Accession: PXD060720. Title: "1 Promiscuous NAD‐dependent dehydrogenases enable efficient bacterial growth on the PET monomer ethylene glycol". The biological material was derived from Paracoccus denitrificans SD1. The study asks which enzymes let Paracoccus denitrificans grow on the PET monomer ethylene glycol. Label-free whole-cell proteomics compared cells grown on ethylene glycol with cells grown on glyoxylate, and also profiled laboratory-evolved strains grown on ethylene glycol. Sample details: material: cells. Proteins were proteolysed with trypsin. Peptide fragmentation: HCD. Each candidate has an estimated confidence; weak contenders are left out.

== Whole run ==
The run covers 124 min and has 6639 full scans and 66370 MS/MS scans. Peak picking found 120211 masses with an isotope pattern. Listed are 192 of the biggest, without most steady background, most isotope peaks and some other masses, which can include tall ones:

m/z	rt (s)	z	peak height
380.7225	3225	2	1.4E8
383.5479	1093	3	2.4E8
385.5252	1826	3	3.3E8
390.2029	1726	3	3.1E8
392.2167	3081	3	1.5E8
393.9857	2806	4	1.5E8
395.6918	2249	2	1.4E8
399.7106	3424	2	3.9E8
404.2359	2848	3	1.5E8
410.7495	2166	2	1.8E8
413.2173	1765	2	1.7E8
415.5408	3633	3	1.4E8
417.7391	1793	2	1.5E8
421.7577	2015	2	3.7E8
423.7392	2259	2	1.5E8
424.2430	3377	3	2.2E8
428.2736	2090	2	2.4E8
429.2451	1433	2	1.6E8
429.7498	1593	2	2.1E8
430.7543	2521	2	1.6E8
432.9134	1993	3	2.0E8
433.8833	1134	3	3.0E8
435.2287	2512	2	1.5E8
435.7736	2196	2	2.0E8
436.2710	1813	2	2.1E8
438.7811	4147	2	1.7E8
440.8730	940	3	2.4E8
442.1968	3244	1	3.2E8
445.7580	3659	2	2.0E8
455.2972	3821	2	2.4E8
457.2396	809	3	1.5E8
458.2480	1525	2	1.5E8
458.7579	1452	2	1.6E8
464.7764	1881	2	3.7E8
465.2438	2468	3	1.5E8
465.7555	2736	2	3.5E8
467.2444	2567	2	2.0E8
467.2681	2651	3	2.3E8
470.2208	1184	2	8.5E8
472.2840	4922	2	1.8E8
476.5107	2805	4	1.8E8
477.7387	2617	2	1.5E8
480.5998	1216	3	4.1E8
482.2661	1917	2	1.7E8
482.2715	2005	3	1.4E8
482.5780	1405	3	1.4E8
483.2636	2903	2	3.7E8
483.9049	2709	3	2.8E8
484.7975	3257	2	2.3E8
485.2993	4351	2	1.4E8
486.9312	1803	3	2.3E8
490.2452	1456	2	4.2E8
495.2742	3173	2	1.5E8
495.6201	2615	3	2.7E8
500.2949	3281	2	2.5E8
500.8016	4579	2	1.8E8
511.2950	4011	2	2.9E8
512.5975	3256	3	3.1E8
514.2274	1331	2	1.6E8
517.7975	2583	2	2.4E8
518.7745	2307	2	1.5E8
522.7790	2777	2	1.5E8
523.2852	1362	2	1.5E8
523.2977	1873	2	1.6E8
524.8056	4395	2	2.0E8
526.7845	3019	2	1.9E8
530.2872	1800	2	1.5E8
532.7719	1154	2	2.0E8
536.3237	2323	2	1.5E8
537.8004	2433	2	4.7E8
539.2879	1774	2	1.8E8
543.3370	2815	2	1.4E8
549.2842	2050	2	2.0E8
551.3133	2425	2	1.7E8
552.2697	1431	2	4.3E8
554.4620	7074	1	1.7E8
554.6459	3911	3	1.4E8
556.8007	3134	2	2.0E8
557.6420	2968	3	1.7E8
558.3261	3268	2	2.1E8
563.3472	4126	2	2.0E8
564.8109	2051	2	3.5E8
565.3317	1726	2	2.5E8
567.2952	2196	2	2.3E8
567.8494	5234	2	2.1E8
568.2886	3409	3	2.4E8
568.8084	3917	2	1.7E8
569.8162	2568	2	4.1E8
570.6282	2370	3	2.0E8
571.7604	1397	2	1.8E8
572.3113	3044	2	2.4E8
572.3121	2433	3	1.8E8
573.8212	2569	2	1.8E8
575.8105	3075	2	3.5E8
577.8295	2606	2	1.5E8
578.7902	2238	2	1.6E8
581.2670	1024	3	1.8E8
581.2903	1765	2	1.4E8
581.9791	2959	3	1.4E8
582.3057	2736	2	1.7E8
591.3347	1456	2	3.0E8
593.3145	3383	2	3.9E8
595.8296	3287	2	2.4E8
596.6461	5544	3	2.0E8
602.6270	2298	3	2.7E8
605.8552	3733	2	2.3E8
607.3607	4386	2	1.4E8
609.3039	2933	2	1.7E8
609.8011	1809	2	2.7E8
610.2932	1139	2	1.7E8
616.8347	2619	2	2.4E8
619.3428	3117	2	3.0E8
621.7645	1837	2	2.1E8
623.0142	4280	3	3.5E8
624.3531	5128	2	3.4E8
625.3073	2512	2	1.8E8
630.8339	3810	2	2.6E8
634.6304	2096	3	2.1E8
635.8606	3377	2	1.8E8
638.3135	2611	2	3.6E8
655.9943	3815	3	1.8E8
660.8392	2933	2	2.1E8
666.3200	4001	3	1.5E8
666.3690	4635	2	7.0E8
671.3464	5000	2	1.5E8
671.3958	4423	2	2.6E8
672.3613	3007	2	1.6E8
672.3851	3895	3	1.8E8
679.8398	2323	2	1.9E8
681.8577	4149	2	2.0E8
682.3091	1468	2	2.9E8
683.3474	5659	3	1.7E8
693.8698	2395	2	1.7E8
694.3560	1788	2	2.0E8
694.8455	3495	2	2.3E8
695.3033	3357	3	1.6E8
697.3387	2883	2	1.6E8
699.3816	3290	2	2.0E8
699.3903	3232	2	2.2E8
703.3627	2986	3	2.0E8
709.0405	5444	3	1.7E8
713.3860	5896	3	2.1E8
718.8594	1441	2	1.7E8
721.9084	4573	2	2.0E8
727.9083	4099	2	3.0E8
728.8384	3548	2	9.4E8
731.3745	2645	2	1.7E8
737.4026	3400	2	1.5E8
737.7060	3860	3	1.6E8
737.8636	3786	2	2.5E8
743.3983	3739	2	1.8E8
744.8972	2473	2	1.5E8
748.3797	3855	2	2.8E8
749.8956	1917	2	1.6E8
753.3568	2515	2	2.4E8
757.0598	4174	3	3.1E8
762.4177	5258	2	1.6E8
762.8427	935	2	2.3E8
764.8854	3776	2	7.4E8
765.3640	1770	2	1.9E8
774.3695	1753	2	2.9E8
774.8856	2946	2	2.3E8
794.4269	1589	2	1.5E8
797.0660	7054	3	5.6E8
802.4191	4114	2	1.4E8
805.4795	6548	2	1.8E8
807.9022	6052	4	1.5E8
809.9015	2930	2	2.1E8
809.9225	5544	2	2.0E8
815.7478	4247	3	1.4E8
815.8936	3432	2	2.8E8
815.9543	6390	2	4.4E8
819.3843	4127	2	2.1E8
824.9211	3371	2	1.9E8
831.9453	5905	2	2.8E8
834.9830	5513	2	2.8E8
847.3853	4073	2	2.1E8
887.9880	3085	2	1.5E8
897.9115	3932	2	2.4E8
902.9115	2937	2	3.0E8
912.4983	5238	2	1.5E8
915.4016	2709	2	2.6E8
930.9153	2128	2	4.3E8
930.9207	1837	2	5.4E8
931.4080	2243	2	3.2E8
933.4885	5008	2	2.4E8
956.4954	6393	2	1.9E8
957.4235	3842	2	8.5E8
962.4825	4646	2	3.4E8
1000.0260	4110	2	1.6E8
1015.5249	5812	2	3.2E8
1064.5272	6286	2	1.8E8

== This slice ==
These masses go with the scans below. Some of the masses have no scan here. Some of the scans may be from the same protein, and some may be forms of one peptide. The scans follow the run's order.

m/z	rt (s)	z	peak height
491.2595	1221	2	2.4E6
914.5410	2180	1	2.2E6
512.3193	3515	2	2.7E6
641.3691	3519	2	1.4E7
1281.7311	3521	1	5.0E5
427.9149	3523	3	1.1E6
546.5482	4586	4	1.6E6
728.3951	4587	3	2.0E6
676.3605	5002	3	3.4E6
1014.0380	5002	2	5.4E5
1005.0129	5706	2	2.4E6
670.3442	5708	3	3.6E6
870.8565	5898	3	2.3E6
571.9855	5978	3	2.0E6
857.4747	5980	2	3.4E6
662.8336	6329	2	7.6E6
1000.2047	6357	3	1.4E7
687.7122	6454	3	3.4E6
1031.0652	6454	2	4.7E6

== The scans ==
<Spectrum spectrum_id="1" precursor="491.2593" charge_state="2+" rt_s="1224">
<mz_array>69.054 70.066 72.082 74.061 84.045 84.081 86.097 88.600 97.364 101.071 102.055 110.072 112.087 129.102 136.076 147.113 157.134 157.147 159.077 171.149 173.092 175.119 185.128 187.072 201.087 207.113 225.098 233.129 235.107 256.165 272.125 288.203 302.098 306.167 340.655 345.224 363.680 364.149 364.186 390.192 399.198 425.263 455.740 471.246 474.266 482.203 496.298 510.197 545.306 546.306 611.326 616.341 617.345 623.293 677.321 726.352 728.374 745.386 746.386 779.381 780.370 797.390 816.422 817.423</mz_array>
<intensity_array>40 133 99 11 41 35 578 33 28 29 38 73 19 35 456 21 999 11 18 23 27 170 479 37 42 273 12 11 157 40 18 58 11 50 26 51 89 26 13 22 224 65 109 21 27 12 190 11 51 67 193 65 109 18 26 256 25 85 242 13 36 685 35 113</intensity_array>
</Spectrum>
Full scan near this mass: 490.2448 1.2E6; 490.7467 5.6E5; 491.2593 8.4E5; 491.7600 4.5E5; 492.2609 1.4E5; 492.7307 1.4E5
Peak assignments: imm(L/I) at 86.10, imm(H) at 110.07, imm(R-NH3) at 112.09, a2 at 157.13, internal-AD-CO at 159.08, y1 at 175.12, b2 at 185.13, internal-AD at 187.07, b3 at 256.17, y2 at 288.20, internal-ADD at 302.10, y5++ at 306.17, y6++ at 363.68, y7-H2O++ at 390.19, y7++ at 399.20, y3 at 425.26, y8++ at 455.74, y4 at 496.30, y5 at 611.33, y6 at 726.35, y7-H2O at 779.38, y7-NH3 at 780.37, y7 at 797.39
Top hit: ALADDAHLR
How sure: confident
Source protein: Alanine dehydrogenase (Pden_1729, A1B2T2)
Probably co-isolated: YAEAAEGLR (2+, m/z 490.24): b2 at 235.11, y3 at 345.22, b3 at 364.15, y4 at 474.27, y5 at 545.31, y6 at 616.34, y7 at 745.39, y8 at 816.42

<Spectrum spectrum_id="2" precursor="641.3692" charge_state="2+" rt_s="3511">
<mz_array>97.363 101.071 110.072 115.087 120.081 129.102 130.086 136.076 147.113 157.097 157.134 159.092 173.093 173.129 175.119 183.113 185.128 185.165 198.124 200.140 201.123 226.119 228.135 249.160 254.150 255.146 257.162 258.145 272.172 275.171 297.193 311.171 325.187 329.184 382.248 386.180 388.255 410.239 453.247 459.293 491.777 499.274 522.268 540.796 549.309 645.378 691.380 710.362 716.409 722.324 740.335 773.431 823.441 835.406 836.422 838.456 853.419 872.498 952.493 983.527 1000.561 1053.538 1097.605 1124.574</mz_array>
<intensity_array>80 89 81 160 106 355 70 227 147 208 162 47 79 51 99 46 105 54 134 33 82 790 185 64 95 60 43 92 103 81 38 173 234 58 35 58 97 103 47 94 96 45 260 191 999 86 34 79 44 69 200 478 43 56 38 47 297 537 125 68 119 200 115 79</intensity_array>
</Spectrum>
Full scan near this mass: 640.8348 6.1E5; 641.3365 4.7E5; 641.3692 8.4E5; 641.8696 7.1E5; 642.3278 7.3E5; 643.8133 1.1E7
Peak assignments: imm(Q) at 101.07, y1-H2O at 129.10, y1-NH3 at 130.09, y1 at 147.11, internal-VG at 157.10, a2 at 157.13, imm(W) at 159.09, b2 at 185.13, internal-PQ-CO at 198.12, internal-QV-CO at 200.14, internal-PQ at 226.12, internal-QV at 228.14, y2-H2O at 257.16, y2-NH3 at 258.15, y2 at 275.17, internal-PQV at 325.19, a4 at 382.25, internal-GAWA at 386.18, y3 at 388.26, b4 at 410.24, internal-PQVGA at 453.25, y4 at 459.29, y10-NH3++ at 540.80, y10++ at 549.31, y6 at 716.41, y7 at 773.43, b8 at 823.44, y8 at 872.50, y9-NH3 at 983.53, y9 at 1000.56, y10 at 1097.61
Top hit: LAPQVGAWALQK
How sure: confident
Source protein: Alanine dehydrogenase (Pden_1729, A1B2T2)

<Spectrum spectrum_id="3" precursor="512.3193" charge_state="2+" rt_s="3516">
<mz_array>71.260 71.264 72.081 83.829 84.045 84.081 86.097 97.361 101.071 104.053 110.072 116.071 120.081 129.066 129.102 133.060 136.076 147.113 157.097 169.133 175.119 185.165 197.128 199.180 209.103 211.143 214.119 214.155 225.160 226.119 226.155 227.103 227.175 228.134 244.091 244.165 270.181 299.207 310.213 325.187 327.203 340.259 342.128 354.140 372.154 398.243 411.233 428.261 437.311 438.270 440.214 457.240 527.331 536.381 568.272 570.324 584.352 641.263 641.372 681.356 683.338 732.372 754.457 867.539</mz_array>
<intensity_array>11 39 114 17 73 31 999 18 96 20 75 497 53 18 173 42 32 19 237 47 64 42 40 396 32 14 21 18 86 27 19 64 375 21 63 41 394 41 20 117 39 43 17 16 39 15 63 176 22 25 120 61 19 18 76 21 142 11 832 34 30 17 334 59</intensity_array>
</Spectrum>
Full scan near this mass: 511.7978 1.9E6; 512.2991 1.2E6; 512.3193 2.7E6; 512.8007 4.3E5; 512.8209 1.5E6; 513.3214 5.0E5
Peak assignments: imm(V) at 72.08, imm(L/I) at 86.10, a2 at 129.10, b2 at 157.10, internal-VP-CO at 169.13, y1 at 175.12, internal-VP at 197.13, internal-LL-CO at 199.18, internal-GGV at 214.12, internal-LL at 227.18, internal-LGG at 228.13, b3 at 270.18, internal-LGGV at 327.20, y4-NH3 at 411.23, y4 at 428.26, y5 at 527.33, y6 at 584.35, y7 at 641.37, y8 at 754.46, y9 at 867.54
Top hit: GVLLGGVPGVR
How sure: confident
Source protein: Alanine dehydrogenase (Pden_1729, A1B2T2)

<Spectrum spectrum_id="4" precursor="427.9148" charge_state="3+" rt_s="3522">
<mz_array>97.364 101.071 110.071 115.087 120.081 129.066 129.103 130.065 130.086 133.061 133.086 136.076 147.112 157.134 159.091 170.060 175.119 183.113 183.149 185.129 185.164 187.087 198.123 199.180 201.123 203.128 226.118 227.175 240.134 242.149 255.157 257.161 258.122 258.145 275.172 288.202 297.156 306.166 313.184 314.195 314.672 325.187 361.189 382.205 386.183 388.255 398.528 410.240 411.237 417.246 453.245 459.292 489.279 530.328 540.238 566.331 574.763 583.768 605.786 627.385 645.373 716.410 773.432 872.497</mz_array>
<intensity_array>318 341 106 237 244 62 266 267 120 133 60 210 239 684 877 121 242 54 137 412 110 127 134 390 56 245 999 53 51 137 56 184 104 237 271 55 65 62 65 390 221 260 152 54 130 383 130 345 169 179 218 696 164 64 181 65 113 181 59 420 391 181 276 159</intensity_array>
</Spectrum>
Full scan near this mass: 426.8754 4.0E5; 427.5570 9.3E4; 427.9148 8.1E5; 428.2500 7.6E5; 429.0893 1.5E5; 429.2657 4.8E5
The same neutral mass as scan 2, in a different charge state and at about the same time. Shared peaks include scan 2's b4, y1, y2, y3, y4, y6, y7 and y8.
Peak assignments: imm(Q) at 101.07, y1-H2O at 129.10, y1-NH3 at 130.09, y1 at 147.11, a2 at 157.13, imm(W) at 159.09, b2 at 185.13, y2-H2O at 257.16, y2-NH3 at 258.15, y2 at 275.17, internal-APQ at 297.16, internal-PQV at 325.19, internal-GAWA at 386.18, y3 at 388.26, b4 at 410.24, internal-PQVGA at 453.25, y4 at 459.29, b6 at 566.33, y5 at 645.37, y6 at 716.41, y7 at 773.43, y8 at 872.50
Top hit: LAPQVGAWALQK
How sure: confident
Source protein: Alanine dehydrogenase (Pden_1729, A1B2T2)

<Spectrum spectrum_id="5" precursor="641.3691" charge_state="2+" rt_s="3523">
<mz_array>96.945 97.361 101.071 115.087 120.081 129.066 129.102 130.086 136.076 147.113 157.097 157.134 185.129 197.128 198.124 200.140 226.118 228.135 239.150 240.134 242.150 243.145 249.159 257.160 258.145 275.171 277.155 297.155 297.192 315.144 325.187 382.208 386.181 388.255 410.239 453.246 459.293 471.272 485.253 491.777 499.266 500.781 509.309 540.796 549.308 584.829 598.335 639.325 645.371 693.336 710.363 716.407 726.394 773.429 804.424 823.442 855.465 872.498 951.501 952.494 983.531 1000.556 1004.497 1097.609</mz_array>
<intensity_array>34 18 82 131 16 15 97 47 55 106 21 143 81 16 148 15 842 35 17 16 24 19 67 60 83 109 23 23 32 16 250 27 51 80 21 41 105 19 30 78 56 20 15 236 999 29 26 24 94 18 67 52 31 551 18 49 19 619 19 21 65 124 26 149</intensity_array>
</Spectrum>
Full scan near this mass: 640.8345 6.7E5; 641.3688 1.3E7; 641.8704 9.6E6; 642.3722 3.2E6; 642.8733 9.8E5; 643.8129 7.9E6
Same precursor as scan 2 and at about the same time. Recurring here: that scan's y3, y4, y6, y7, y8, y9, y10 and y10++.
Peak assignments: imm(Q) at 101.07, internal-GA at 129.07, y1-H2O at 129.10, y1-NH3 at 130.09, y1 at 147.11, internal-VG at 157.10, a2 at 157.13, b2 at 185.13, internal-PQ-CO at 198.12, internal-QV-CO at 200.14, internal-PQ at 226.12, internal-QV at 228.14, internal-LQ at 242.15, y2-H2O at 257.16, y2-NH3 at 258.15, y2 at 275.17, internal-APQ at 297.16, internal-GAW at 315.14, internal-PQV at 325.19, internal-PQVG at 382.21, internal-GAWA at 386.18, y3 at 388.26, b4 at 410.24, internal-PQVGA at 453.25, y4 at 459.29, internal-WALQ at 499.27, y9++ at 500.78, b5 at 509.31, y10-NH3++ at 540.80, y10++ at 549.31, y11++ at 584.83, internal-PQVGAW at 639.33, y5 at 645.37, y6 at 716.41, y7 at 773.43, b8 at 823.44, y8-NH3 at 855.47, y8 at 872.50, y9-NH3 at 983.53, y9 at 1000.56, y10 at 1097.61
Top hit: LAPQVGAWALQK
How sure: confident
Source protein: Alanine dehydrogenase (Pden_1729, A1B2T2)

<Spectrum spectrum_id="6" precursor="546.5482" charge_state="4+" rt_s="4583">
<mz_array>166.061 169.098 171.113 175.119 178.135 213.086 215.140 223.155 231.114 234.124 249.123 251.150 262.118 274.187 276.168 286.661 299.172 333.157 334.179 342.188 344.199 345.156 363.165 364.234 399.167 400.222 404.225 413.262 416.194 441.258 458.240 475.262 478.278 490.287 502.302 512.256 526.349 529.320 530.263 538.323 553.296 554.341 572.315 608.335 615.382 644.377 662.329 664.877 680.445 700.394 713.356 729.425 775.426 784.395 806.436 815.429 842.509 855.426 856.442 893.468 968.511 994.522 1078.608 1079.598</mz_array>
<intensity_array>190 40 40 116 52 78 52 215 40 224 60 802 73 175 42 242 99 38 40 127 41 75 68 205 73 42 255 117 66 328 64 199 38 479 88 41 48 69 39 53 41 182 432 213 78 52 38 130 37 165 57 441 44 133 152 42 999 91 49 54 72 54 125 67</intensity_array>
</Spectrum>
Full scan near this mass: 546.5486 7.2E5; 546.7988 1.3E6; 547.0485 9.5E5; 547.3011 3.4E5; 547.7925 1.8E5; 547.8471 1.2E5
Peak assignments: y1 at 175.12, y2 at 276.17, y5++ at 286.66, b3 at 342.19, internal-LHL at 364.23, y3 at 404.23, a4 at 413.26, b4 at 441.26, y4-NH3 at 458.24, y4 at 475.26, a5 at 526.35, y10++ at 553.30, b5 at 554.34, y5 at 572.32, b10++ at 608.34, b11++ at 664.88, b12++ at 700.39, y7 at 784.40, b14++ at 806.44, y14++ at 815.43, y8 at 855.43, y9 at 968.51, b9 at 1078.61
Top hit: RGQVLFTYLHLAPDPAQTR
How sure: confident
Source protein: Alanine dehydrogenase (Pden_1729, A1B2T2)

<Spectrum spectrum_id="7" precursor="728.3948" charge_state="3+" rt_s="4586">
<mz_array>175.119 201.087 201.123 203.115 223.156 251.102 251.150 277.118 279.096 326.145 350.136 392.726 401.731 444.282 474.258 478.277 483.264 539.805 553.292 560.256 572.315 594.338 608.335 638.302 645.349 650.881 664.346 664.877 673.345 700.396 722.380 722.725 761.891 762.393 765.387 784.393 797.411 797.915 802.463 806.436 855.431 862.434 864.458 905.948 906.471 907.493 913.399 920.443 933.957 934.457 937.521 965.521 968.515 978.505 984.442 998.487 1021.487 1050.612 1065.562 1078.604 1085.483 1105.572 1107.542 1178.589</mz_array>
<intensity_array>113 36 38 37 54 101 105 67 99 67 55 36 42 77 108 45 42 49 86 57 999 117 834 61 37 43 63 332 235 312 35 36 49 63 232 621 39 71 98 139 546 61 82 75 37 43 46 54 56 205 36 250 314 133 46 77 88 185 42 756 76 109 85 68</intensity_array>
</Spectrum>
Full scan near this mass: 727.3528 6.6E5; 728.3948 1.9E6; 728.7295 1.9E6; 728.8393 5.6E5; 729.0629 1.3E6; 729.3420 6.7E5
Same neutral mass as scan 6, in a different charge state and at about the same time. Recurring here: that scan's b12++, b14++, y1, y5, y7, y8, y9 and y10++.
Peak assignments: y1 at 175.12, internal-LH-CO at 223.16, internal-LH at 251.15, b7-H2O++ at 392.73, b7++ at 401.73, b8-H2O++ at 474.26, b8++ at 483.26, b9++ at 539.81, y10++ at 553.29, y5 at 572.32, b10++ at 608.34, b11++ at 664.88, b12++ at 700.40, prec-NH3+++ at 722.73, y7 at 784.39, b14-NH3++ at 797.92, b7 at 802.46, b14++ at 806.44, y8 at 855.43, a8 at 937.52, b8 at 965.52, y9 at 968.52, a9 at 1050.61, b9 at 1078.60, y10 at 1105.57
Top hit: RGQVLFTYLHLAPDPAQTR
How sure: probable
Source protein: Alanine dehydrogenase (Pden_1729, A1B2T2)
Probably co-isolated: DYAENVTADFGVR (2+, m/z 728.84): b2 at 279.10, b3 at 350.14, y4 at 478.28, y6 at 664.35, y7 at 765.39, y8 at 864.46, y9 at 978.51, y10 at 1107.54

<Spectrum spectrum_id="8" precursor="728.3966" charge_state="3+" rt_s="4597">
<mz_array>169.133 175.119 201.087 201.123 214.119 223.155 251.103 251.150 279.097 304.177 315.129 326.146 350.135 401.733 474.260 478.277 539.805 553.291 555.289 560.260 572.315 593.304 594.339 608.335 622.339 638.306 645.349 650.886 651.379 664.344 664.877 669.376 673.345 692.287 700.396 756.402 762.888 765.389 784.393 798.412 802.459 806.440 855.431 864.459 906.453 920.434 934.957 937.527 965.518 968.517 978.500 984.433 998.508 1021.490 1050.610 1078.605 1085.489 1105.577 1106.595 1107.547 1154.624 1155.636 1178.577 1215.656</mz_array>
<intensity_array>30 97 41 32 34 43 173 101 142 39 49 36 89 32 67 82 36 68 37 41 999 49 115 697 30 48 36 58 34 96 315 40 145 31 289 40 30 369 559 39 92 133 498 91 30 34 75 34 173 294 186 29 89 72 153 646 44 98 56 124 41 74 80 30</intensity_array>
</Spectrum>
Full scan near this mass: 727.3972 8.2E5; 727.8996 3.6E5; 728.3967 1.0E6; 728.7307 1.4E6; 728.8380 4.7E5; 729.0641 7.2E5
Same neutral mass as scan 6, at another charge and at about the same time. Recurring here: scan 6's b12++, b14++, y1, y5, y7, y8, y9 and y10++.
Peak assignments: y1 at 175.12, internal-LH-CO at 223.16, internal-LH at 251.15, b7++ at 401.73, b8-H2O++ at 474.26, b9++ at 539.81, y10++ at 553.29, y5-NH3 at 555.29, y5 at 572.32, b10++ at 608.34, b11++ at 664.88, b12++ at 700.40, y7 at 784.39, b7 at 802.46, b14++ at 806.44, y8 at 855.43, a8 at 937.53, b8 at 965.52, y9 at 968.52, a9 at 1050.61, b9 at 1078.61, y10 at 1105.58, b10 at 1215.66
Top hit: RGQVLFTYLHLAPDPAQTR
How sure: probable
Source protein: Alanine dehydrogenase (Pden_1729, A1B2T2)
Probably co-isolated: DYAENVTADFGVR (2+, m/z 728.84): b2 at 279.10, b3 at 350.14, y4 at 478.28, y5 at 593.30, y6 at 664.34, b6 at 692.29, y7 at 765.39, y8 at 864.46, y9 at 978.50, y10 at 1107.55, y11 at 1178.58

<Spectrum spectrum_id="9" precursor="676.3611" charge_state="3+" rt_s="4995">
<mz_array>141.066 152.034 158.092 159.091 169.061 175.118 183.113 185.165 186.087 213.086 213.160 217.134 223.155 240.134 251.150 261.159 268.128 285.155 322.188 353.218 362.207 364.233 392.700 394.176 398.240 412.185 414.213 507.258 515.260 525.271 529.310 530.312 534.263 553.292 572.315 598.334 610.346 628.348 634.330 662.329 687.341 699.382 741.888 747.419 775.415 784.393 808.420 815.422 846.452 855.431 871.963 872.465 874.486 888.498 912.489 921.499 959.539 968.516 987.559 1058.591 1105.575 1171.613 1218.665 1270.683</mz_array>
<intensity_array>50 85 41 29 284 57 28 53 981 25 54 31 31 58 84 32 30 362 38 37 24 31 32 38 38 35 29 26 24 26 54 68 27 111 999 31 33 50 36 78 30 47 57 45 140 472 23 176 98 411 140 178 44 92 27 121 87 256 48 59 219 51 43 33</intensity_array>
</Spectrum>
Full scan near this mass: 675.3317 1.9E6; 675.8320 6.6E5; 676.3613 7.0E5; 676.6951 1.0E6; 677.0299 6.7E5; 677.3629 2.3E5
Against scan 7, this peptide measures about 156.10 Da lighter. Recurring here: scan 7's y1, y5, y7, y8, y9, y10 and y10++.
Peak assignments: a2 at 158.09, b2-NH3 at 169.06, y1 at 175.12, internal-VL-CO at 185.17, b2 at 186.09, internal-PD at 213.09, internal-VL at 213.16, internal-LH-CO at 223.16, internal-LH at 251.15, internal-LF at 261.16, b3-NH3 at 268.13, b3 at 285.16, internal-HLA at 322.19, internal-LFT at 362.21, internal-LHL at 364.23, y7++ at 392.70, internal-FTY-H2O at 394.18, b4 at 398.24, internal-FTY at 412.19, internal-YLH at 414.21, internal-TYLH at 515.26, internal-LFTY at 525.27, y10++ at 553.29, y5 at 572.32, b6-H2O at 628.35, y6 at 687.34, y13++ at 741.89, y7 at 784.39, y14++ at 815.42, y8 at 855.43, y15++ at 871.96, y15++ M+1 at 872.47, y16-H2O++ at 912.49, y16++ at 921.50, y9 at 968.52, y10 at 1105.58, y11 at 1218.67
Top hit: GQVLFTYLHLAPDPAQTR
How sure: confident
Source protein: Alanine dehydrogenase (Pden_1729, A1B2T2)

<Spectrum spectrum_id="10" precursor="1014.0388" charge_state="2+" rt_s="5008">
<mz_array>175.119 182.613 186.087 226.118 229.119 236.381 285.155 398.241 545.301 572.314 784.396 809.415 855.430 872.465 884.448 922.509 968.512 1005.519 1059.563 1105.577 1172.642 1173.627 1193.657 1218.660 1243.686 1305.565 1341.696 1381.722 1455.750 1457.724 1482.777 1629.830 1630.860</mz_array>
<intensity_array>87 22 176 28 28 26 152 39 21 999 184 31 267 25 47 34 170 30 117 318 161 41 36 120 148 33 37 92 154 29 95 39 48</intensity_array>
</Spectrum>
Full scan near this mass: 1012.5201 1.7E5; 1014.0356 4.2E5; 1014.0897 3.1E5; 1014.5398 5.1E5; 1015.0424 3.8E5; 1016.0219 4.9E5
Same neutral mass as scan 9, in a different charge state and at about the same time. Shared peaks include that scan's b4, y1, y5, y7, y8, y9, y10 and y11.
Peak assignments: y1 at 175.12, b2 at 186.09, b3 at 285.16, b4 at 398.24, b5 at 545.30, y5 at 572.31, y7 at 784.40, b7 at 809.42, y8 at 855.43, b8 at 922.51, y9 at 968.51, prec-NH3++ at 1005.52, b9 at 1059.56, y10 at 1105.58, b10 at 1172.64, y11 at 1218.66, b11 at 1243.69, y12 at 1381.72, b13 at 1455.75, y13 at 1482.78, y14 at 1629.83
Top hit: GQVLFTYLHLAPDPAQTR
How sure: confident
Source protein: Alanine dehydrogenase (Pden_1729, A1B2T2)

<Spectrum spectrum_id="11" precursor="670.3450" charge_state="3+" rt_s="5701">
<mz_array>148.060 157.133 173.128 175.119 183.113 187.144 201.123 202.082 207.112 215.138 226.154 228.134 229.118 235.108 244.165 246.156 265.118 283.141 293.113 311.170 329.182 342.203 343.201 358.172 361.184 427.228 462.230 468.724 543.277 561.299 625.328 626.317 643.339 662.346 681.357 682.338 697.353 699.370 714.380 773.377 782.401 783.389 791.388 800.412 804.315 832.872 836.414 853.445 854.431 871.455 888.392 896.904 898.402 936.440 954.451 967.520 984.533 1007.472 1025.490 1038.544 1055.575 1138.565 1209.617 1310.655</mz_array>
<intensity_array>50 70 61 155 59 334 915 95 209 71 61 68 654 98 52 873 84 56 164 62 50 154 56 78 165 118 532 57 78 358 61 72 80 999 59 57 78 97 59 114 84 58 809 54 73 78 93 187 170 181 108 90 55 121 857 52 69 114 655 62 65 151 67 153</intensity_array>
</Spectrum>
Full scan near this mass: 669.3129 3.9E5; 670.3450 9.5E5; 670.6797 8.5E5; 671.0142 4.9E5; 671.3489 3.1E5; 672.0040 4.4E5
Peak assignments: y1 at 175.12, a2 at 201.12, internal-NS at 202.08, internal-AY-CO at 207.11, internal-LN at 228.13, b2 at 229.12, internal-AY at 235.11, y2 at 246.16, internal-YE-CO at 265.12, internal-YE at 293.11, internal-GVTA at 329.18, b3 at 342.20, internal-NSGV at 358.17, y3 at 361.18, y4 at 462.23, y8-H2O++ at 468.72, b5 at 543.28, y5 at 561.30, y6 at 662.35, b7-H2O at 681.36, b7-NH3 at 682.34, b7 at 699.37, y7-H2O at 773.38, b8-H2O at 782.40, b8-NH3 at 783.39, y7 at 791.39, b8 at 800.41, b9-H2O at 853.45, b9-NH3 at 854.43, b9 at 871.46, y8-H2O at 936.44, y8 at 954.45, b10 at 984.53, y9-H2O at 1007.47, y9 at 1025.49, b11-NH3 at 1038.54, b11 at 1055.58, y10 at 1138.57, y11 at 1209.62, y12 at 1310.66
Top hit: DLLNSGVTAIAYETVTDAR
How sure: confident
Source protein: Alanine dehydrogenase (Pden_1729, A1B2T2)

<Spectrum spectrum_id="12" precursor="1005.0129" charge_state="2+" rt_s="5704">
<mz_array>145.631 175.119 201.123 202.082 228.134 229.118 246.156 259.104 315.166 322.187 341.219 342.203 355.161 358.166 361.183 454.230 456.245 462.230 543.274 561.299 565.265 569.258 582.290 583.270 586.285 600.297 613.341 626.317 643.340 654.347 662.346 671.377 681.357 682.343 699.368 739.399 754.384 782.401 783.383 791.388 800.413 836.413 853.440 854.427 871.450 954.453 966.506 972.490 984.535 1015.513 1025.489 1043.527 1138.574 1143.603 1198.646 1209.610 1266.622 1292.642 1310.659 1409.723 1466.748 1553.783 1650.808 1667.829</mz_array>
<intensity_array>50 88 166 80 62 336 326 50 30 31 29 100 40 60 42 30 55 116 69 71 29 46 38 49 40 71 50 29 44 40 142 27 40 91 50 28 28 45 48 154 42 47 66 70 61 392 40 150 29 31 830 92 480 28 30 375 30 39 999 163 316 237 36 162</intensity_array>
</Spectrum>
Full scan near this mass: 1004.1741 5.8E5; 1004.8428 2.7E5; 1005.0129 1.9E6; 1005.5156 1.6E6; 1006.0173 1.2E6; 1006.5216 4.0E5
The same neutral mass as scan 11, at another charge and at about the same time. The peaks in common include that scan's y5, y6, y7, y8, y9, y10, y11 and y12.
Peak assignments: y1 at 175.12, a2 at 201.12, internal-NS at 202.08, internal-LN at 228.13, b2 at 229.12, y2 at 246.16, internal-NSG at 259.10, internal-LNS at 315.17, internal-LLN at 341.22, b3 at 342.20, y3 at 361.18, b4 at 456.25, y4 at 462.23, b5 at 543.27, y5 at 561.30, b6-H2O at 582.29, b6-NH3 at 583.27, b6 at 600.30, y6 at 662.35, b7-H2O at 681.36, b7-NH3 at 682.34, b7 at 699.37, b8-H2O at 782.40, b8-NH3 at 783.38, y7 at 791.39, b8 at 800.41, b9-H2O at 853.44, b9-NH3 at 854.43, b9 at 871.45, y8 at 954.45, b10 at 984.54, y9 at 1025.49, y10 at 1138.57, y11 at 1209.61, y12-H2O at 1292.64, y12 at 1310.66, y13 at 1409.72, y14 at 1466.75, y15 at 1553.78, y16-NH3 at 1650.81, y16 at 1667.83
Top hit: DLLNSGVTAIAYETVTDAR
How sure: confident
Source protein: Alanine dehydrogenase (Pden_1729, A1B2T2)

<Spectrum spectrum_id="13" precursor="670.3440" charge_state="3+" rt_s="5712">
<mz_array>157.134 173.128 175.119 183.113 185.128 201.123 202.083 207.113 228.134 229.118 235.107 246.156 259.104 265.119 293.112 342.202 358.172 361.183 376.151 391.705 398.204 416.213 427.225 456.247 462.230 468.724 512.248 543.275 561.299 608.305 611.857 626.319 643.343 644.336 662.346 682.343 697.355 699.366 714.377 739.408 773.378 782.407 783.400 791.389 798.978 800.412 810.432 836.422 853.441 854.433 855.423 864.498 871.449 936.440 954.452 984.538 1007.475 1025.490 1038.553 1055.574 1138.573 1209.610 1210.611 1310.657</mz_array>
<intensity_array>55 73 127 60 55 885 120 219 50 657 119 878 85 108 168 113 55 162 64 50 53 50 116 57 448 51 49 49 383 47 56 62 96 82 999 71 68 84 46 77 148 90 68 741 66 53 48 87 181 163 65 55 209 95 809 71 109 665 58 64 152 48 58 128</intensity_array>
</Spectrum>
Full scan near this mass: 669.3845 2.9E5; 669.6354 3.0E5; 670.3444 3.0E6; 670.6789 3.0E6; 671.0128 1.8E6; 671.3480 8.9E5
The same neutral mass as scan 12, at another charge and at about the same time. Recurring here: scan 12's y5, y6, y7, y8, y9, y10, y11 and y12.
Peak assignments: internal-AI-CO at 157.13, y1 at 175.12, internal-AI at 185.13, a2 at 201.12, internal-NS at 202.08, internal-AY-CO at 207.11, internal-LN at 228.13, b2 at 229.12, internal-AY at 235.11, y2 at 246.16, internal-NSG at 259.10, internal-YE-CO at 265.12, internal-YE at 293.11, b3 at 342.20, internal-NSGV at 358.17, y3 at 361.18, b4 at 456.25, y4 at 462.23, y8-H2O++ at 468.72, b5 at 543.28, y5 at 561.30, y6-H2O at 644.34, y6 at 662.35, b7-NH3 at 682.34, b7 at 699.37, y7-H2O at 773.38, b8-H2O at 782.41, y7 at 791.39, b8 at 800.41, b9-H2O at 853.44, b9 at 871.45, y8-H2O at 936.44, y8 at 954.45, b10 at 984.54, y9-H2O at 1007.48, y9 at 1025.49, b11-NH3 at 1038.55, b11 at 1055.57, y10 at 1138.57, y11 at 1209.61, y11 M+1 at 1210.61, y12 at 1310.66
Top hit: DLLNSGVTAIAYETVTDAR
How sure: confident
Source protein: Alanine dehydrogenase (Pden_1729, A1B2T2)

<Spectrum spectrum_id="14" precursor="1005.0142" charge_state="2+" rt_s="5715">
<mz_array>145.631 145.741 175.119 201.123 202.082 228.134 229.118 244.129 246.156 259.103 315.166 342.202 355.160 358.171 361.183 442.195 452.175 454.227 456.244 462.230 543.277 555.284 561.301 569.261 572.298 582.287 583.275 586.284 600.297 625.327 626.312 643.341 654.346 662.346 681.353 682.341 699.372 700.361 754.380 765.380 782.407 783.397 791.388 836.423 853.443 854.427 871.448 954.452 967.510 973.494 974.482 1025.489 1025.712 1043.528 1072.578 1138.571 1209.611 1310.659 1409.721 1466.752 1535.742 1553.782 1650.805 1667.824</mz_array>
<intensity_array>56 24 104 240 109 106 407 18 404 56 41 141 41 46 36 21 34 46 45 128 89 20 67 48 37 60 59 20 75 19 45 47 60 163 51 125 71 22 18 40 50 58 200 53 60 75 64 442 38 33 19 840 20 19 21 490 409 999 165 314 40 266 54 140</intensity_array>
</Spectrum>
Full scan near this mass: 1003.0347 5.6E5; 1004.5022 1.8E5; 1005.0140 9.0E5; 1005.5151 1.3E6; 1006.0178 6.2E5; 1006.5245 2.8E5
Same neutral mass as scan 11, at another charge and at about the same time. The peaks in common include that scan's y5, y6, y7, y8, y9, y10, y11 and y12.
Peak assignments: y1 at 175.12, a2 at 201.12, internal-NS at 202.08, internal-LN at 228.13, b2 at 229.12, internal-SGV at 244.13, y2 at 246.16, internal-NSG at 259.10, internal-LNS at 315.17, b3 at 342.20, internal-NSGV at 358.17, y3 at 361.18, b4 at 456.24, y4 at 462.23, b5 at 543.28, y5 at 561.30, b6-H2O at 582.29, b6-NH3 at 583.28, b6 at 600.30, y6 at 662.35, b7-H2O at 681.35, b7-NH3 at 682.34, b7 at 699.37, b8-H2O at 782.41, y7 at 791.39, b9-H2O at 853.44, b9-NH3 at 854.43, b9 at 871.45, y8 at 954.45, b10-NH3 at 967.51, y9 at 1025.49, y10 at 1138.57, y11 at 1209.61, y12 at 1310.66, y13 at 1409.72, y14 at 1466.75, y15 at 1553.78, y16-NH3 at 1650.81, y16 at 1667.82
Top hit: DLLNSGVTAIAYETVTDAR
How sure: confident
Source protein: Alanine dehydrogenase (Pden_1729, A1B2T2)

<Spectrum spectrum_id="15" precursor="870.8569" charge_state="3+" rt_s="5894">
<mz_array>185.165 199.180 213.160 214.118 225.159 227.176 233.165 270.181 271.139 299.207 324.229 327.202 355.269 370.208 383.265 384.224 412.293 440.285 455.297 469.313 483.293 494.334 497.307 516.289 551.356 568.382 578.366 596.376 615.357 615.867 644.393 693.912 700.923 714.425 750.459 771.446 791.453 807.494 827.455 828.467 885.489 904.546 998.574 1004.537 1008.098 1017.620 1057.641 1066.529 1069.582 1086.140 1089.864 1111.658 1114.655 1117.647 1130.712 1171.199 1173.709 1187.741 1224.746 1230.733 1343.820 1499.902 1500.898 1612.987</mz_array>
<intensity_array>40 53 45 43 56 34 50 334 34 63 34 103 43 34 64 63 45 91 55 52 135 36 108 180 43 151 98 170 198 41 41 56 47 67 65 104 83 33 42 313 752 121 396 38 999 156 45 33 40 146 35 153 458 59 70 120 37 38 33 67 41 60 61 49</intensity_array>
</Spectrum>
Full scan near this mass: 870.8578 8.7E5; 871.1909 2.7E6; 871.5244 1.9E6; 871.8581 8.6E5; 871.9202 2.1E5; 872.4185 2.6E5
Peak assignments: internal-VL-CO at 185.17, internal-LL-CO at 199.18, internal-VL at 213.16, internal-NV at 214.12, internal-LL at 227.18, b3 at 270.18, internal-GGGV at 271.14, internal-NVL at 327.20, a4 at 355.27, b4 at 383.27, a5 at 412.29, b5 at 440.29, a6 at 469.31, b6 at 497.31, y6 at 516.29, a7 at 568.38, b7-H2O at 578.37, b7 at 596.38, y7 at 615.36, b15++ at 693.91, y8 at 714.43, y9 at 771.45, y10 at 828.47, y11 at 885.49, y12 at 998.57, y22++ at 1008.10, y24++ at 1086.14, y13 at 1111.66, y25++ at 1114.66, y26++ at 1171.20, b13 at 1173.71, y14 at 1224.75, b16 at 1499.90, b16 M+1 at 1500.90, b17 at 1612.99
Top hit: GVLLGGVPGVRPANVLIIGGGVVGAAAAR
How sure: confident
Source protein: Alanine dehydrogenase (Pden_1729, A1B2T2)

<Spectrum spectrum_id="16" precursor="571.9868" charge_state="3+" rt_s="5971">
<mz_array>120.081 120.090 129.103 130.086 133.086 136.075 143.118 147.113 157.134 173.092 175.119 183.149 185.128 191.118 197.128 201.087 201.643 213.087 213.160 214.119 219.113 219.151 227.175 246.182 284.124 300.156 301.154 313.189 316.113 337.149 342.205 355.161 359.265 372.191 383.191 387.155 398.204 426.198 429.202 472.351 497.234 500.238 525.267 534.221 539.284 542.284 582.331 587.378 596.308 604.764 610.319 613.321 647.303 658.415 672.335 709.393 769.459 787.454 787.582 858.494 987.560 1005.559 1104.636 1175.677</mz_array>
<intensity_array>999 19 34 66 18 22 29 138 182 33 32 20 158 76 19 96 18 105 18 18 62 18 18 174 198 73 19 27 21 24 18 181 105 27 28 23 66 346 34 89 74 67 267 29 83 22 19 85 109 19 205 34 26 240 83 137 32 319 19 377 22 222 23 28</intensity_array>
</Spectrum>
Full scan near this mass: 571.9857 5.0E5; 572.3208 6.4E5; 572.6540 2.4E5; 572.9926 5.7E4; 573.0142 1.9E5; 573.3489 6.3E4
Peak assignments: imm(F) at 120.08, y1-H2O at 129.10, y1-NH3 at 130.09, y1 at 147.11, a2 at 157.13, internal-AE-CO at 173.09, b2 at 185.13, internal-FA-CO at 191.12, internal-AE at 201.09, internal-PD at 213.09, internal-IV at 213.16, internal-AAA at 214.12, internal-FA at 219.11, internal-LI at 227.18, y2 at 246.18, internal-APD at 284.12, internal-ADL at 300.16, internal-AAAV at 313.19, internal-EAD at 316.11, internal-DLI at 342.21, internal-APDA at 355.16, y3 at 359.27, internal-AEAD at 387.16, internal-PDAAA at 426.20, internal-EADL at 429.20, y4 at 472.35, internal-PDAAAV at 525.27, b6 at 539.28, y5 at 587.38, b7 at 610.32, y6 at 658.42, b8 at 709.39, y7 at 787.45, y8 at 858.49, y9-H2O at 987.56, y9 at 1005.56, y10 at 1104.64, y11 at 1175.68
Top hit: IAPDAAAVFAEADLIVK
How sure: confident
Source protein: Alanine dehydrogenase (Pden_1729, A1B2T2)

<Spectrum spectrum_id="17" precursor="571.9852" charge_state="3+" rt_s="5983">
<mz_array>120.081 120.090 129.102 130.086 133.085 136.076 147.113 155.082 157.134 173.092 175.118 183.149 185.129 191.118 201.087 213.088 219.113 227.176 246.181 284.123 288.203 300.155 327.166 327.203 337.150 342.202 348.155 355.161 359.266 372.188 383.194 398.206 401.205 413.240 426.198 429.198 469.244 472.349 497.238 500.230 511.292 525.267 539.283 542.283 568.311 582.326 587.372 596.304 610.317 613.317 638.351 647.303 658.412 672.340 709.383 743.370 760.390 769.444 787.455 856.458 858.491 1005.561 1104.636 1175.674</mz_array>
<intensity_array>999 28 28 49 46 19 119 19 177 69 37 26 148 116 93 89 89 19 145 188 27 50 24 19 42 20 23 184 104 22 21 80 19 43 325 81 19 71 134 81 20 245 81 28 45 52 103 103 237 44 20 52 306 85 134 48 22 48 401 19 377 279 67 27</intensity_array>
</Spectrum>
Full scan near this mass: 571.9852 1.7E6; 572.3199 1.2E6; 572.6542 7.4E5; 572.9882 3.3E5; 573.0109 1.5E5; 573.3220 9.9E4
Same precursor as scan 16 and at about the same time. The peaks in common include scan 16's y4, y5, y6, y7, y8, y9, y10 and y11.
Peak assignments: imm(F) at 120.08, y1-H2O at 129.10, y1-NH3 at 130.09, y1 at 147.11, a2 at 157.13, internal-AE-CO at 173.09, b2 at 185.13, internal-FA-CO at 191.12, internal-AE at 201.09, internal-PD at 213.09, internal-FA at 219.11, internal-LI at 227.18, y2 at 246.18, internal-APD at 284.12, internal-ADL at 300.16, internal-DLI at 342.20, internal-FAE at 348.16, internal-APDA at 355.16, y3 at 359.27, internal-ADLI at 413.24, internal-PDAAA at 426.20, internal-EADL at 429.20, y4 at 472.35, internal-PDAAAV at 525.27, b6 at 539.28, a7 at 582.33, y5 at 587.37, b7 at 610.32, y6 at 658.41, b8 at 709.38, y7-H2O at 769.44, y7 at 787.46, b9 at 856.46, y8 at 858.49, y9 at 1005.56, y10 at 1104.64, y11 at 1175.67
Top hit: IAPDAAAVFAEADLIVK
How sure: confident
Source protein: Alanine dehydrogenase (Pden_1729, A1B2T2)

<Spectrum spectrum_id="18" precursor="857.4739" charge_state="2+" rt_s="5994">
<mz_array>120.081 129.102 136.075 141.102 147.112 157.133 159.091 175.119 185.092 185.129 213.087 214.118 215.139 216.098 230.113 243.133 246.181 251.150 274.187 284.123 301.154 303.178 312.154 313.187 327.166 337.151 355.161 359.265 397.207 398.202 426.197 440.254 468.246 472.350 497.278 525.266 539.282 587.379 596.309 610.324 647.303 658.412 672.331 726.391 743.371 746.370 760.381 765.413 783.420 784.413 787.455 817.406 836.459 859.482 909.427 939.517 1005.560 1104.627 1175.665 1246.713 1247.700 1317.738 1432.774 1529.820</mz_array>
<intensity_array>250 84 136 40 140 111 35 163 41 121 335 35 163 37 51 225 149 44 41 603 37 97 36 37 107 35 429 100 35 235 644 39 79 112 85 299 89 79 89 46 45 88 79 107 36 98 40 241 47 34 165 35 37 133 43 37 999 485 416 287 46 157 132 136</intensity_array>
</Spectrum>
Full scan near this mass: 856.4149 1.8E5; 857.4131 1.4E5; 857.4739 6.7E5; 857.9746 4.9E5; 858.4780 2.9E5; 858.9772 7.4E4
The same neutral mass as scan 17, in a different charge state and at about the same time. Recurring here: scan 17's y3, y4, y5, y6, y7, y9, y10 and y11.
Peak assignments: imm(F) at 120.08, y1-H2O at 129.10, y1 at 147.11, a2 at 157.13, internal-PD-CO at 185.09, b2 at 185.13, internal-PD at 213.09, internal-AAA at 214.12, y2 at 246.18, internal-APD at 284.12, internal-AAAV at 313.19, internal-APDA at 355.16, y3 at 359.27, b4 at 397.21, internal-PDAAA at 426.20, b5 at 468.25, y4 at 472.35, internal-PDAAAV at 525.27, b6 at 539.28, y5 at 587.38, b7 at 610.32, y6 at 658.41, y15++ at 765.41, y7 at 787.46, y9 at 1005.56, y10 at 1104.63, y11 at 1175.67, y12 at 1246.71, y13 at 1317.74, y14 at 1432.77, y15 at 1529.82
Top hit: IAPDAAAVFAEADLIVK
How sure: confident
Source protein: Alanine dehydrogenase (Pden_1729, A1B2T2)

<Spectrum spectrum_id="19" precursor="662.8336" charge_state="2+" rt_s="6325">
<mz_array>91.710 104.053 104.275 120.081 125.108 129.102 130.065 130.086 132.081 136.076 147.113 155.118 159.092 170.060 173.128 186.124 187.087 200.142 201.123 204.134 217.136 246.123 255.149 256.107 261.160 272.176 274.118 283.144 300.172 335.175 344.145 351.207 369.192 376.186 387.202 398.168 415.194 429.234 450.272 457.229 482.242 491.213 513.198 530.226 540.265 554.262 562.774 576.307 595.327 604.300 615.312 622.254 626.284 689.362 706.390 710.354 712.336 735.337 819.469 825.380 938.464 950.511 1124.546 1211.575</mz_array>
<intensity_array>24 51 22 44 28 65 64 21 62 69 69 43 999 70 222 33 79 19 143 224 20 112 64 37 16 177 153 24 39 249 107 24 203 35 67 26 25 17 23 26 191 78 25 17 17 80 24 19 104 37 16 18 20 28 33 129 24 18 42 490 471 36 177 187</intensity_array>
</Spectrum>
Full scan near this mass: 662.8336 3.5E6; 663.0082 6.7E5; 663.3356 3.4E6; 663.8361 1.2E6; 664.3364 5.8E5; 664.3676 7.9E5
Peak assignments: imm(M) at 104.05, imm(F) at 120.08, y1-H2O at 129.10, y1-NH3 at 130.09, y1 at 147.11, imm(W) at 159.09, a2 at 173.13, y2-H2O at 186.12, b2 at 201.12, y2 at 204.13, internal-SW-CO at 246.12, internal-SW-H2O at 256.11, internal-LF at 261.16, internal-WL-CO at 272.18, internal-SW at 274.12, internal-WL at 300.17, y3 at 335.18, internal-LDD at 344.15, b3-H2O at 369.19, internal-DLF at 376.19, b3 at 387.20, internal-WLD at 415.19, internal-LDDL at 457.23, y4 at 482.24, internal-DDLF at 491.21, internal-WLDD at 530.23, y9-NH3++ at 554.26, y9++ at 562.77, y5 at 595.33, b5 at 615.31, y6 at 710.35, b6-H2O at 712.34, y7 at 825.38, y8 at 938.46, y9 at 1124.55, y10 at 1211.58
Top hit: LSWLDDLFMGK
How sure: confident
Source protein: Alanine dehydrogenase (Pden_1729, A1B2T2)
Probably co-isolated: ITMGELDYLMIQQVGFK (3+, m/z 662.67): y4 at 450.27, y6 at 706.39, y7 at 819.47, y8 at 950.51

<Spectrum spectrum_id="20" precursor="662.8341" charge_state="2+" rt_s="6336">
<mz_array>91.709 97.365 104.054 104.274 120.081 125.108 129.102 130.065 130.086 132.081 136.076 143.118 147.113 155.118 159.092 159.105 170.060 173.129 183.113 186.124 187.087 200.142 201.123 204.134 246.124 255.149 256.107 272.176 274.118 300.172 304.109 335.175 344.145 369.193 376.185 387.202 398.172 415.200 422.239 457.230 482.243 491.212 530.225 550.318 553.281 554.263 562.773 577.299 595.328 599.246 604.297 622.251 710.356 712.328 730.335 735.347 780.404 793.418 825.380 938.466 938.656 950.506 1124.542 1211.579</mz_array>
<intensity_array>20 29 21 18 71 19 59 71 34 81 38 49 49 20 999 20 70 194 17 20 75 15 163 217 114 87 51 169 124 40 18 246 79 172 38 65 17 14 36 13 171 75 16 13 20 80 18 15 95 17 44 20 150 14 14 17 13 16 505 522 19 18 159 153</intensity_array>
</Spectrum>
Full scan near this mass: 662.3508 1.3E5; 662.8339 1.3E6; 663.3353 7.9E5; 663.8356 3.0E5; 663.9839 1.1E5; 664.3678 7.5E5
Same precursor as scan 19 and at about the same time. Recurring here: that scan's y4, y5, y6, y7, y8, y9, y9++ and y10.
Peak assignments: imm(M) at 104.05, imm(F) at 120.08, y1-H2O at 129.10, y1-NH3 at 130.09, y1 at 147.11, imm(W) at 159.09, a2 at 173.13, b2-H2O at 183.11, y2-H2O at 186.12, b2 at 201.12, y2 at 204.13, internal-SW-CO at 246.12, internal-SW-H2O at 256.11, internal-WL-CO at 272.18, internal-SW at 274.12, internal-WL at 300.17, y3 at 335.18, internal-LDD at 344.15, b3-H2O at 369.19, internal-DLF at 376.19, b3 at 387.20, internal-WLD at 415.20, internal-LDDL at 457.23, y4 at 482.24, internal-DDLF at 491.21, internal-WLDD at 530.23, y9-NH3++ at 554.26, y9++ at 562.77, y5 at 595.33, y6 at 710.36, b6-H2O at 712.33, b6 at 730.34, y7 at 825.38, y8 at 938.47, y9 at 1124.54, y10 at 1211.58
Top hit: LSWLDDLFMGK
How sure: confident
Source protein: Alanine dehydrogenase (Pden_1729, A1B2T2)

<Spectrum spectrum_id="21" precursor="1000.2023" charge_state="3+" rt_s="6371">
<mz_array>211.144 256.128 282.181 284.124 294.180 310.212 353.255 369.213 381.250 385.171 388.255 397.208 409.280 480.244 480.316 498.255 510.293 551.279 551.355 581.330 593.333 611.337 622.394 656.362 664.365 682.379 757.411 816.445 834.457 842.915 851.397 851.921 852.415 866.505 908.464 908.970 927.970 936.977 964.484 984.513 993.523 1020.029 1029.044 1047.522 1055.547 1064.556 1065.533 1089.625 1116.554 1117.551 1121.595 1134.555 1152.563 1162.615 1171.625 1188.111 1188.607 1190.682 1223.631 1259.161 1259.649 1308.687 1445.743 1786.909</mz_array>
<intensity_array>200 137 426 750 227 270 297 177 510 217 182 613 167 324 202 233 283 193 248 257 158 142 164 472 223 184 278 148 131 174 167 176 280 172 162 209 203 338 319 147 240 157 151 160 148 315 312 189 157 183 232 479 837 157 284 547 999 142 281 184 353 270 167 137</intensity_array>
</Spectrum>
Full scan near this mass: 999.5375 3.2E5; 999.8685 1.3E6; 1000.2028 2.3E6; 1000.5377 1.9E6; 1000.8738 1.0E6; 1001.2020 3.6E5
Peak assignments: internal-TPG at 256.13, internal-PGE at 284.12, internal-PPV at 294.18, internal-ITPG at 369.21, internal-TPGE at 385.17, internal-PGEL at 397.21, internal-PPVGE at 480.24, internal-PGELL at 510.29, internal-PPVGEA at 551.28, internal-PGELLA at 581.33, y7 at 656.36, y8 at 757.41, b18-H2O++ at 842.92, b9 at 851.40, b18++ at 851.92, b18++ M+1 at 852.42, b19++ at 908.46, b19++ M+1 at 908.97, b20-H2O++ at 927.97, b20++ at 936.98, b10 at 964.48, b21-H2O++ at 984.51, b21++ at 993.52, b22-H2O++ at 1020.03, b22++ at 1029.04, b11-H2O at 1047.52, b23-H2O++ at 1055.55, b23++ at 1064.56, b11 at 1065.53, b12-H2O at 1134.56, b12 at 1152.56, b25-H2O++ at 1162.62, b25++ at 1171.63, b15 at 1445.74
Top hit: GGLATHEGQLTSPPVGEALGIAAITPGELLAG selected as M+1
How sure: probable
Source protein: Alanine dehydrogenase (Pden_1729, A1B2T2)

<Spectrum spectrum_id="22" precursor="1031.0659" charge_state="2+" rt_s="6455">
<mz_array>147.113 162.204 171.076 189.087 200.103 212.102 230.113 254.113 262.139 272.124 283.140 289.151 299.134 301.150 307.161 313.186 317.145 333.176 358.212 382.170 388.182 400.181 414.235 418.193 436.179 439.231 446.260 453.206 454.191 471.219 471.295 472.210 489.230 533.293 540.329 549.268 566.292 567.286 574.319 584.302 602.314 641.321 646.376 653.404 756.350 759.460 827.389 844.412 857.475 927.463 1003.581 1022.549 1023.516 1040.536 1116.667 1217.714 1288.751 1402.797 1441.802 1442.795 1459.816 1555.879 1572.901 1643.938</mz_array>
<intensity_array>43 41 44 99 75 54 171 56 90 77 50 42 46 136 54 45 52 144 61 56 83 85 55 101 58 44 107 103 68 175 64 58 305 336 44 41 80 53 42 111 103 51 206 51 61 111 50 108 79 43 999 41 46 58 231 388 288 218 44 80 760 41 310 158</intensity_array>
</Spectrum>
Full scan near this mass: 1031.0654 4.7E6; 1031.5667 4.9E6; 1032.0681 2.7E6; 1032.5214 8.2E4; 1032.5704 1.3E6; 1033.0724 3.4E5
Peak assignments: y1 at 147.11, b2-H2O at 171.08, b2 at 189.09, internal-QA at 200.10, internal-TQ-H2O at 212.10, internal-TQ at 230.11, y2 at 262.14, b3-H2O at 272.12, internal-TQA-H2O at 283.14, internal-STQ-H2O at 299.13, internal-TQA at 301.15, internal-QAL at 313.19, internal-STQ at 317.15, y3 at 333.18, internal-LPF at 358.21, internal-STQA at 388.18, b4-H2O at 400.18, internal-TQAL at 414.24, b4 at 418.19, y4 at 446.26, b5-H2O at 471.22, internal-LPFL at 471.30, b5 at 489.23, y5 at 533.29, a6 at 574.32, b6-H2O at 584.30, b6 at 602.31, b7-H2O at 641.32, y6 at 646.38, b8-NH3 at 756.35, y7 at 759.46, b9-NH3 at 827.39, b9 at 844.41, y9 at 1003.58, prec-NH3++ at 1022.55, b11-H2O at 1040.54, y10 at 1116.67, y11 at 1217.71, y12 at 1288.75, y13 at 1402.80, y14-H2O at 1441.80, y14-NH3 at 1442.80, y14 at 1459.82, y15-NH3 at 1555.88, y15 at 1572.90, y16 at 1643.94
Top hit: TSTQALGNATLPFLLSLADK
How sure: confident
Source protein: Alanine dehydrogenase (Pden_1729, A1B2T2)

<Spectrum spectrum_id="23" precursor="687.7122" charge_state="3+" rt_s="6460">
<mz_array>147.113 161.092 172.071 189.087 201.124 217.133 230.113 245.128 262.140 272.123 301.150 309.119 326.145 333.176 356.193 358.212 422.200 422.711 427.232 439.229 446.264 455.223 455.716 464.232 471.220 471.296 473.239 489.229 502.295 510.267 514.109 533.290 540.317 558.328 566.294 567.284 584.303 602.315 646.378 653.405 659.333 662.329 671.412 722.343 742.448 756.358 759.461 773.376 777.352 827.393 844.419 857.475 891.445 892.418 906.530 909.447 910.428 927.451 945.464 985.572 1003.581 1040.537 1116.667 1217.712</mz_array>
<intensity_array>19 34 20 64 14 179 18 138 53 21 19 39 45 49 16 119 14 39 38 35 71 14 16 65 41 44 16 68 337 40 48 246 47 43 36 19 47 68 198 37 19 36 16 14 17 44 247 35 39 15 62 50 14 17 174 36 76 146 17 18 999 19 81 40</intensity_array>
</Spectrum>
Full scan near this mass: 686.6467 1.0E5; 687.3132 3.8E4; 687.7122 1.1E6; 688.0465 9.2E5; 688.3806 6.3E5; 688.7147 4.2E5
Same neutral mass as scan 22, in a different charge state and at about the same time. Shared peaks include scan 22's y3, y4, y5, y6, y7, y9, y10 and y11.
Peak assignments: y1 at 147.11, a2 at 161.09, internal-GN at 172.07, b2 at 189.09, internal-LS at 201.12, internal-PF-CO at 217.13, internal-TQ at 230.11, internal-PF at 245.13, y2 at 262.14, b3-H2O at 272.12, internal-TQA at 301.15, y3 at 333.18, internal-ALGN at 356.19, internal-LPF at 358.21, y4 at 446.26, b5-H2O at 471.22, internal-LPFL at 471.30, b5 at 489.23, y9++ at 502.30, y5 at 533.29, internal-PFLLS at 558.33, b6-H2O at 584.30, b6 at 602.32, y6 at 646.38, b7 at 659.33, internal-PFLLSL at 671.41, b8-NH3 at 756.36, y7 at 759.46, b8 at 773.38, b9-NH3 at 827.39, b9 at 844.42, y8 at 906.53, b10-H2O at 927.45, b10 at 945.46, y9-H2O at 985.57, y9 at 1003.58, b11-H2O at 1040.54, y10 at 1116.67, y11 at 1217.71
Top hit: TSTQALGNATLPFLLSLADK
How sure: confident
Source protein: Alanine dehydrogenase (Pden_1729, A1B2T2)

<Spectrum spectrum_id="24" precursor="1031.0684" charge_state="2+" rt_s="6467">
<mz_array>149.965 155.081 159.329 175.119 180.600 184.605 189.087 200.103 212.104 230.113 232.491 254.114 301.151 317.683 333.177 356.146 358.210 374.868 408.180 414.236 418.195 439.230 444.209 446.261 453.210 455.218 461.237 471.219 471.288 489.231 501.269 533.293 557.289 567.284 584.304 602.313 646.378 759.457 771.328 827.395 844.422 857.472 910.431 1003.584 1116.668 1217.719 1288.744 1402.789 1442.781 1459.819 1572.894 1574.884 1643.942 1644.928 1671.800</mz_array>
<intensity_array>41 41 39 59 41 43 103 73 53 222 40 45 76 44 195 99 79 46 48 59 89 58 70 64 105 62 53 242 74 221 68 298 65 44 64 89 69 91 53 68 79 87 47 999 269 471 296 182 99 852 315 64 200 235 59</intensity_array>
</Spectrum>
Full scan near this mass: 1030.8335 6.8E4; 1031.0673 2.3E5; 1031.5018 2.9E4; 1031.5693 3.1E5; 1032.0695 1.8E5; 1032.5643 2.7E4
The same precursor as scan 22 and at about the same time. Recurring here: scan 22's y9, y10, y11, y12, y13, y14, y15 and y16.
Peak assignments: b2 at 189.09, internal-QA at 200.10, internal-TQ-H2O at 212.10, internal-TQ at 230.11, internal-TQA at 301.15, y3 at 333.18, internal-LPF at 358.21, internal-TQAL at 414.24, b4 at 418.20, y4 at 446.26, a5 at 461.24, b5-H2O at 471.22, b5 at 489.23, y5 at 533.29, b6-H2O at 584.30, b6 at 602.31, y6 at 646.38, y7 at 759.46, b9-NH3 at 827.40, b9 at 844.42, y9 at 1003.58, y10 at 1116.67, y11 at 1217.72, y12 at 1288.74, y13 at 1402.79, y14-NH3 at 1442.78, y14 at 1459.82, y15 at 1572.89, y16 at 1643.94
Top hit: TSTQALGNATLPFLLSLADK
How sure: confident
Source protein: Alanine dehydrogenase (Pden_1729, A1B2T2)

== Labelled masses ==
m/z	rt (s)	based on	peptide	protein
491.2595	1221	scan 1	ALADDAHLR	Alanine dehydrogenase (A1B2T2)
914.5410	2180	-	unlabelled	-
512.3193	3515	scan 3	GVLLGGVPGVR	Alanine dehydrogenase (A1B2T2)
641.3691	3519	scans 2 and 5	LAPQVGAWALQK	Alanine dehydrogenase (A1B2T2)
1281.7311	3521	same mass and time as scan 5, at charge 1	LAPQVGAWALQK	Alanine dehydrogenase (A1B2T2)
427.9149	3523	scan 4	LAPQVGAWALQK	Alanine dehydrogenase (A1B2T2)
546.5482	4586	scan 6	RGQVLFTYLHLAPDPAQTR	Alanine dehydrogenase (A1B2T2)
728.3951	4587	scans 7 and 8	RGQVLFTYLHLAPDPAQTR	Alanine dehydrogenase (A1B2T2)
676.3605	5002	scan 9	GQVLFTYLHLAPDPAQTR	Alanine dehydrogenase (A1B2T2)
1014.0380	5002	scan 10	GQVLFTYLHLAPDPAQTR	Alanine dehydrogenase (A1B2T2)
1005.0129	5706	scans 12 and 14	DLLNSGVTAIAYETVTDAR	Alanine dehydrogenase (A1B2T2)
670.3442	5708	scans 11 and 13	DLLNSGVTAIAYETVTDAR	Alanine dehydrogenase (A1B2T2)
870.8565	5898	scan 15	GVLLGGVPGVRPANVLIIGGGVVGAAAAR	Alanine dehydrogenase (A1B2T2)
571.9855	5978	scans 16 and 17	IAPDAAAVFAEADLIVK	Alanine dehydrogenase (A1B2T2)
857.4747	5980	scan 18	IAPDAAAVFAEADLIVK	Alanine dehydrogenase (A1B2T2)
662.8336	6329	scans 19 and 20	LSWLDDLFMGK	Alanine dehydrogenase (A1B2T2)
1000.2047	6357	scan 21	GGLATHEGQLTSPPVGEALGIAAITPGELLAG selected as M+1	Alanine dehydrogenase (A1B2T2)
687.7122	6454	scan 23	TSTQALGNATLPFLLSLADK	Alanine dehydrogenase (A1B2T2)
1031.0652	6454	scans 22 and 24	TSTQALGNATLPFLLSLADK	Alanine dehydrogenase (A1B2T2)

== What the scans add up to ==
- Scans 1, 2, 3, 4, 5, 6, 7, 8, 9, 10, 11, 12, 13, 14, 15, 16, 17, 18, 19, 20, 21, 22, 23 and 24: 11 peptides of Alanine dehydrogenase (Pden_1729, A1B2T2). These scans cover residues 57-73, 87-124, 140-151, 157-185, 204-214, 308-327 and 332-372 of its 372 residues.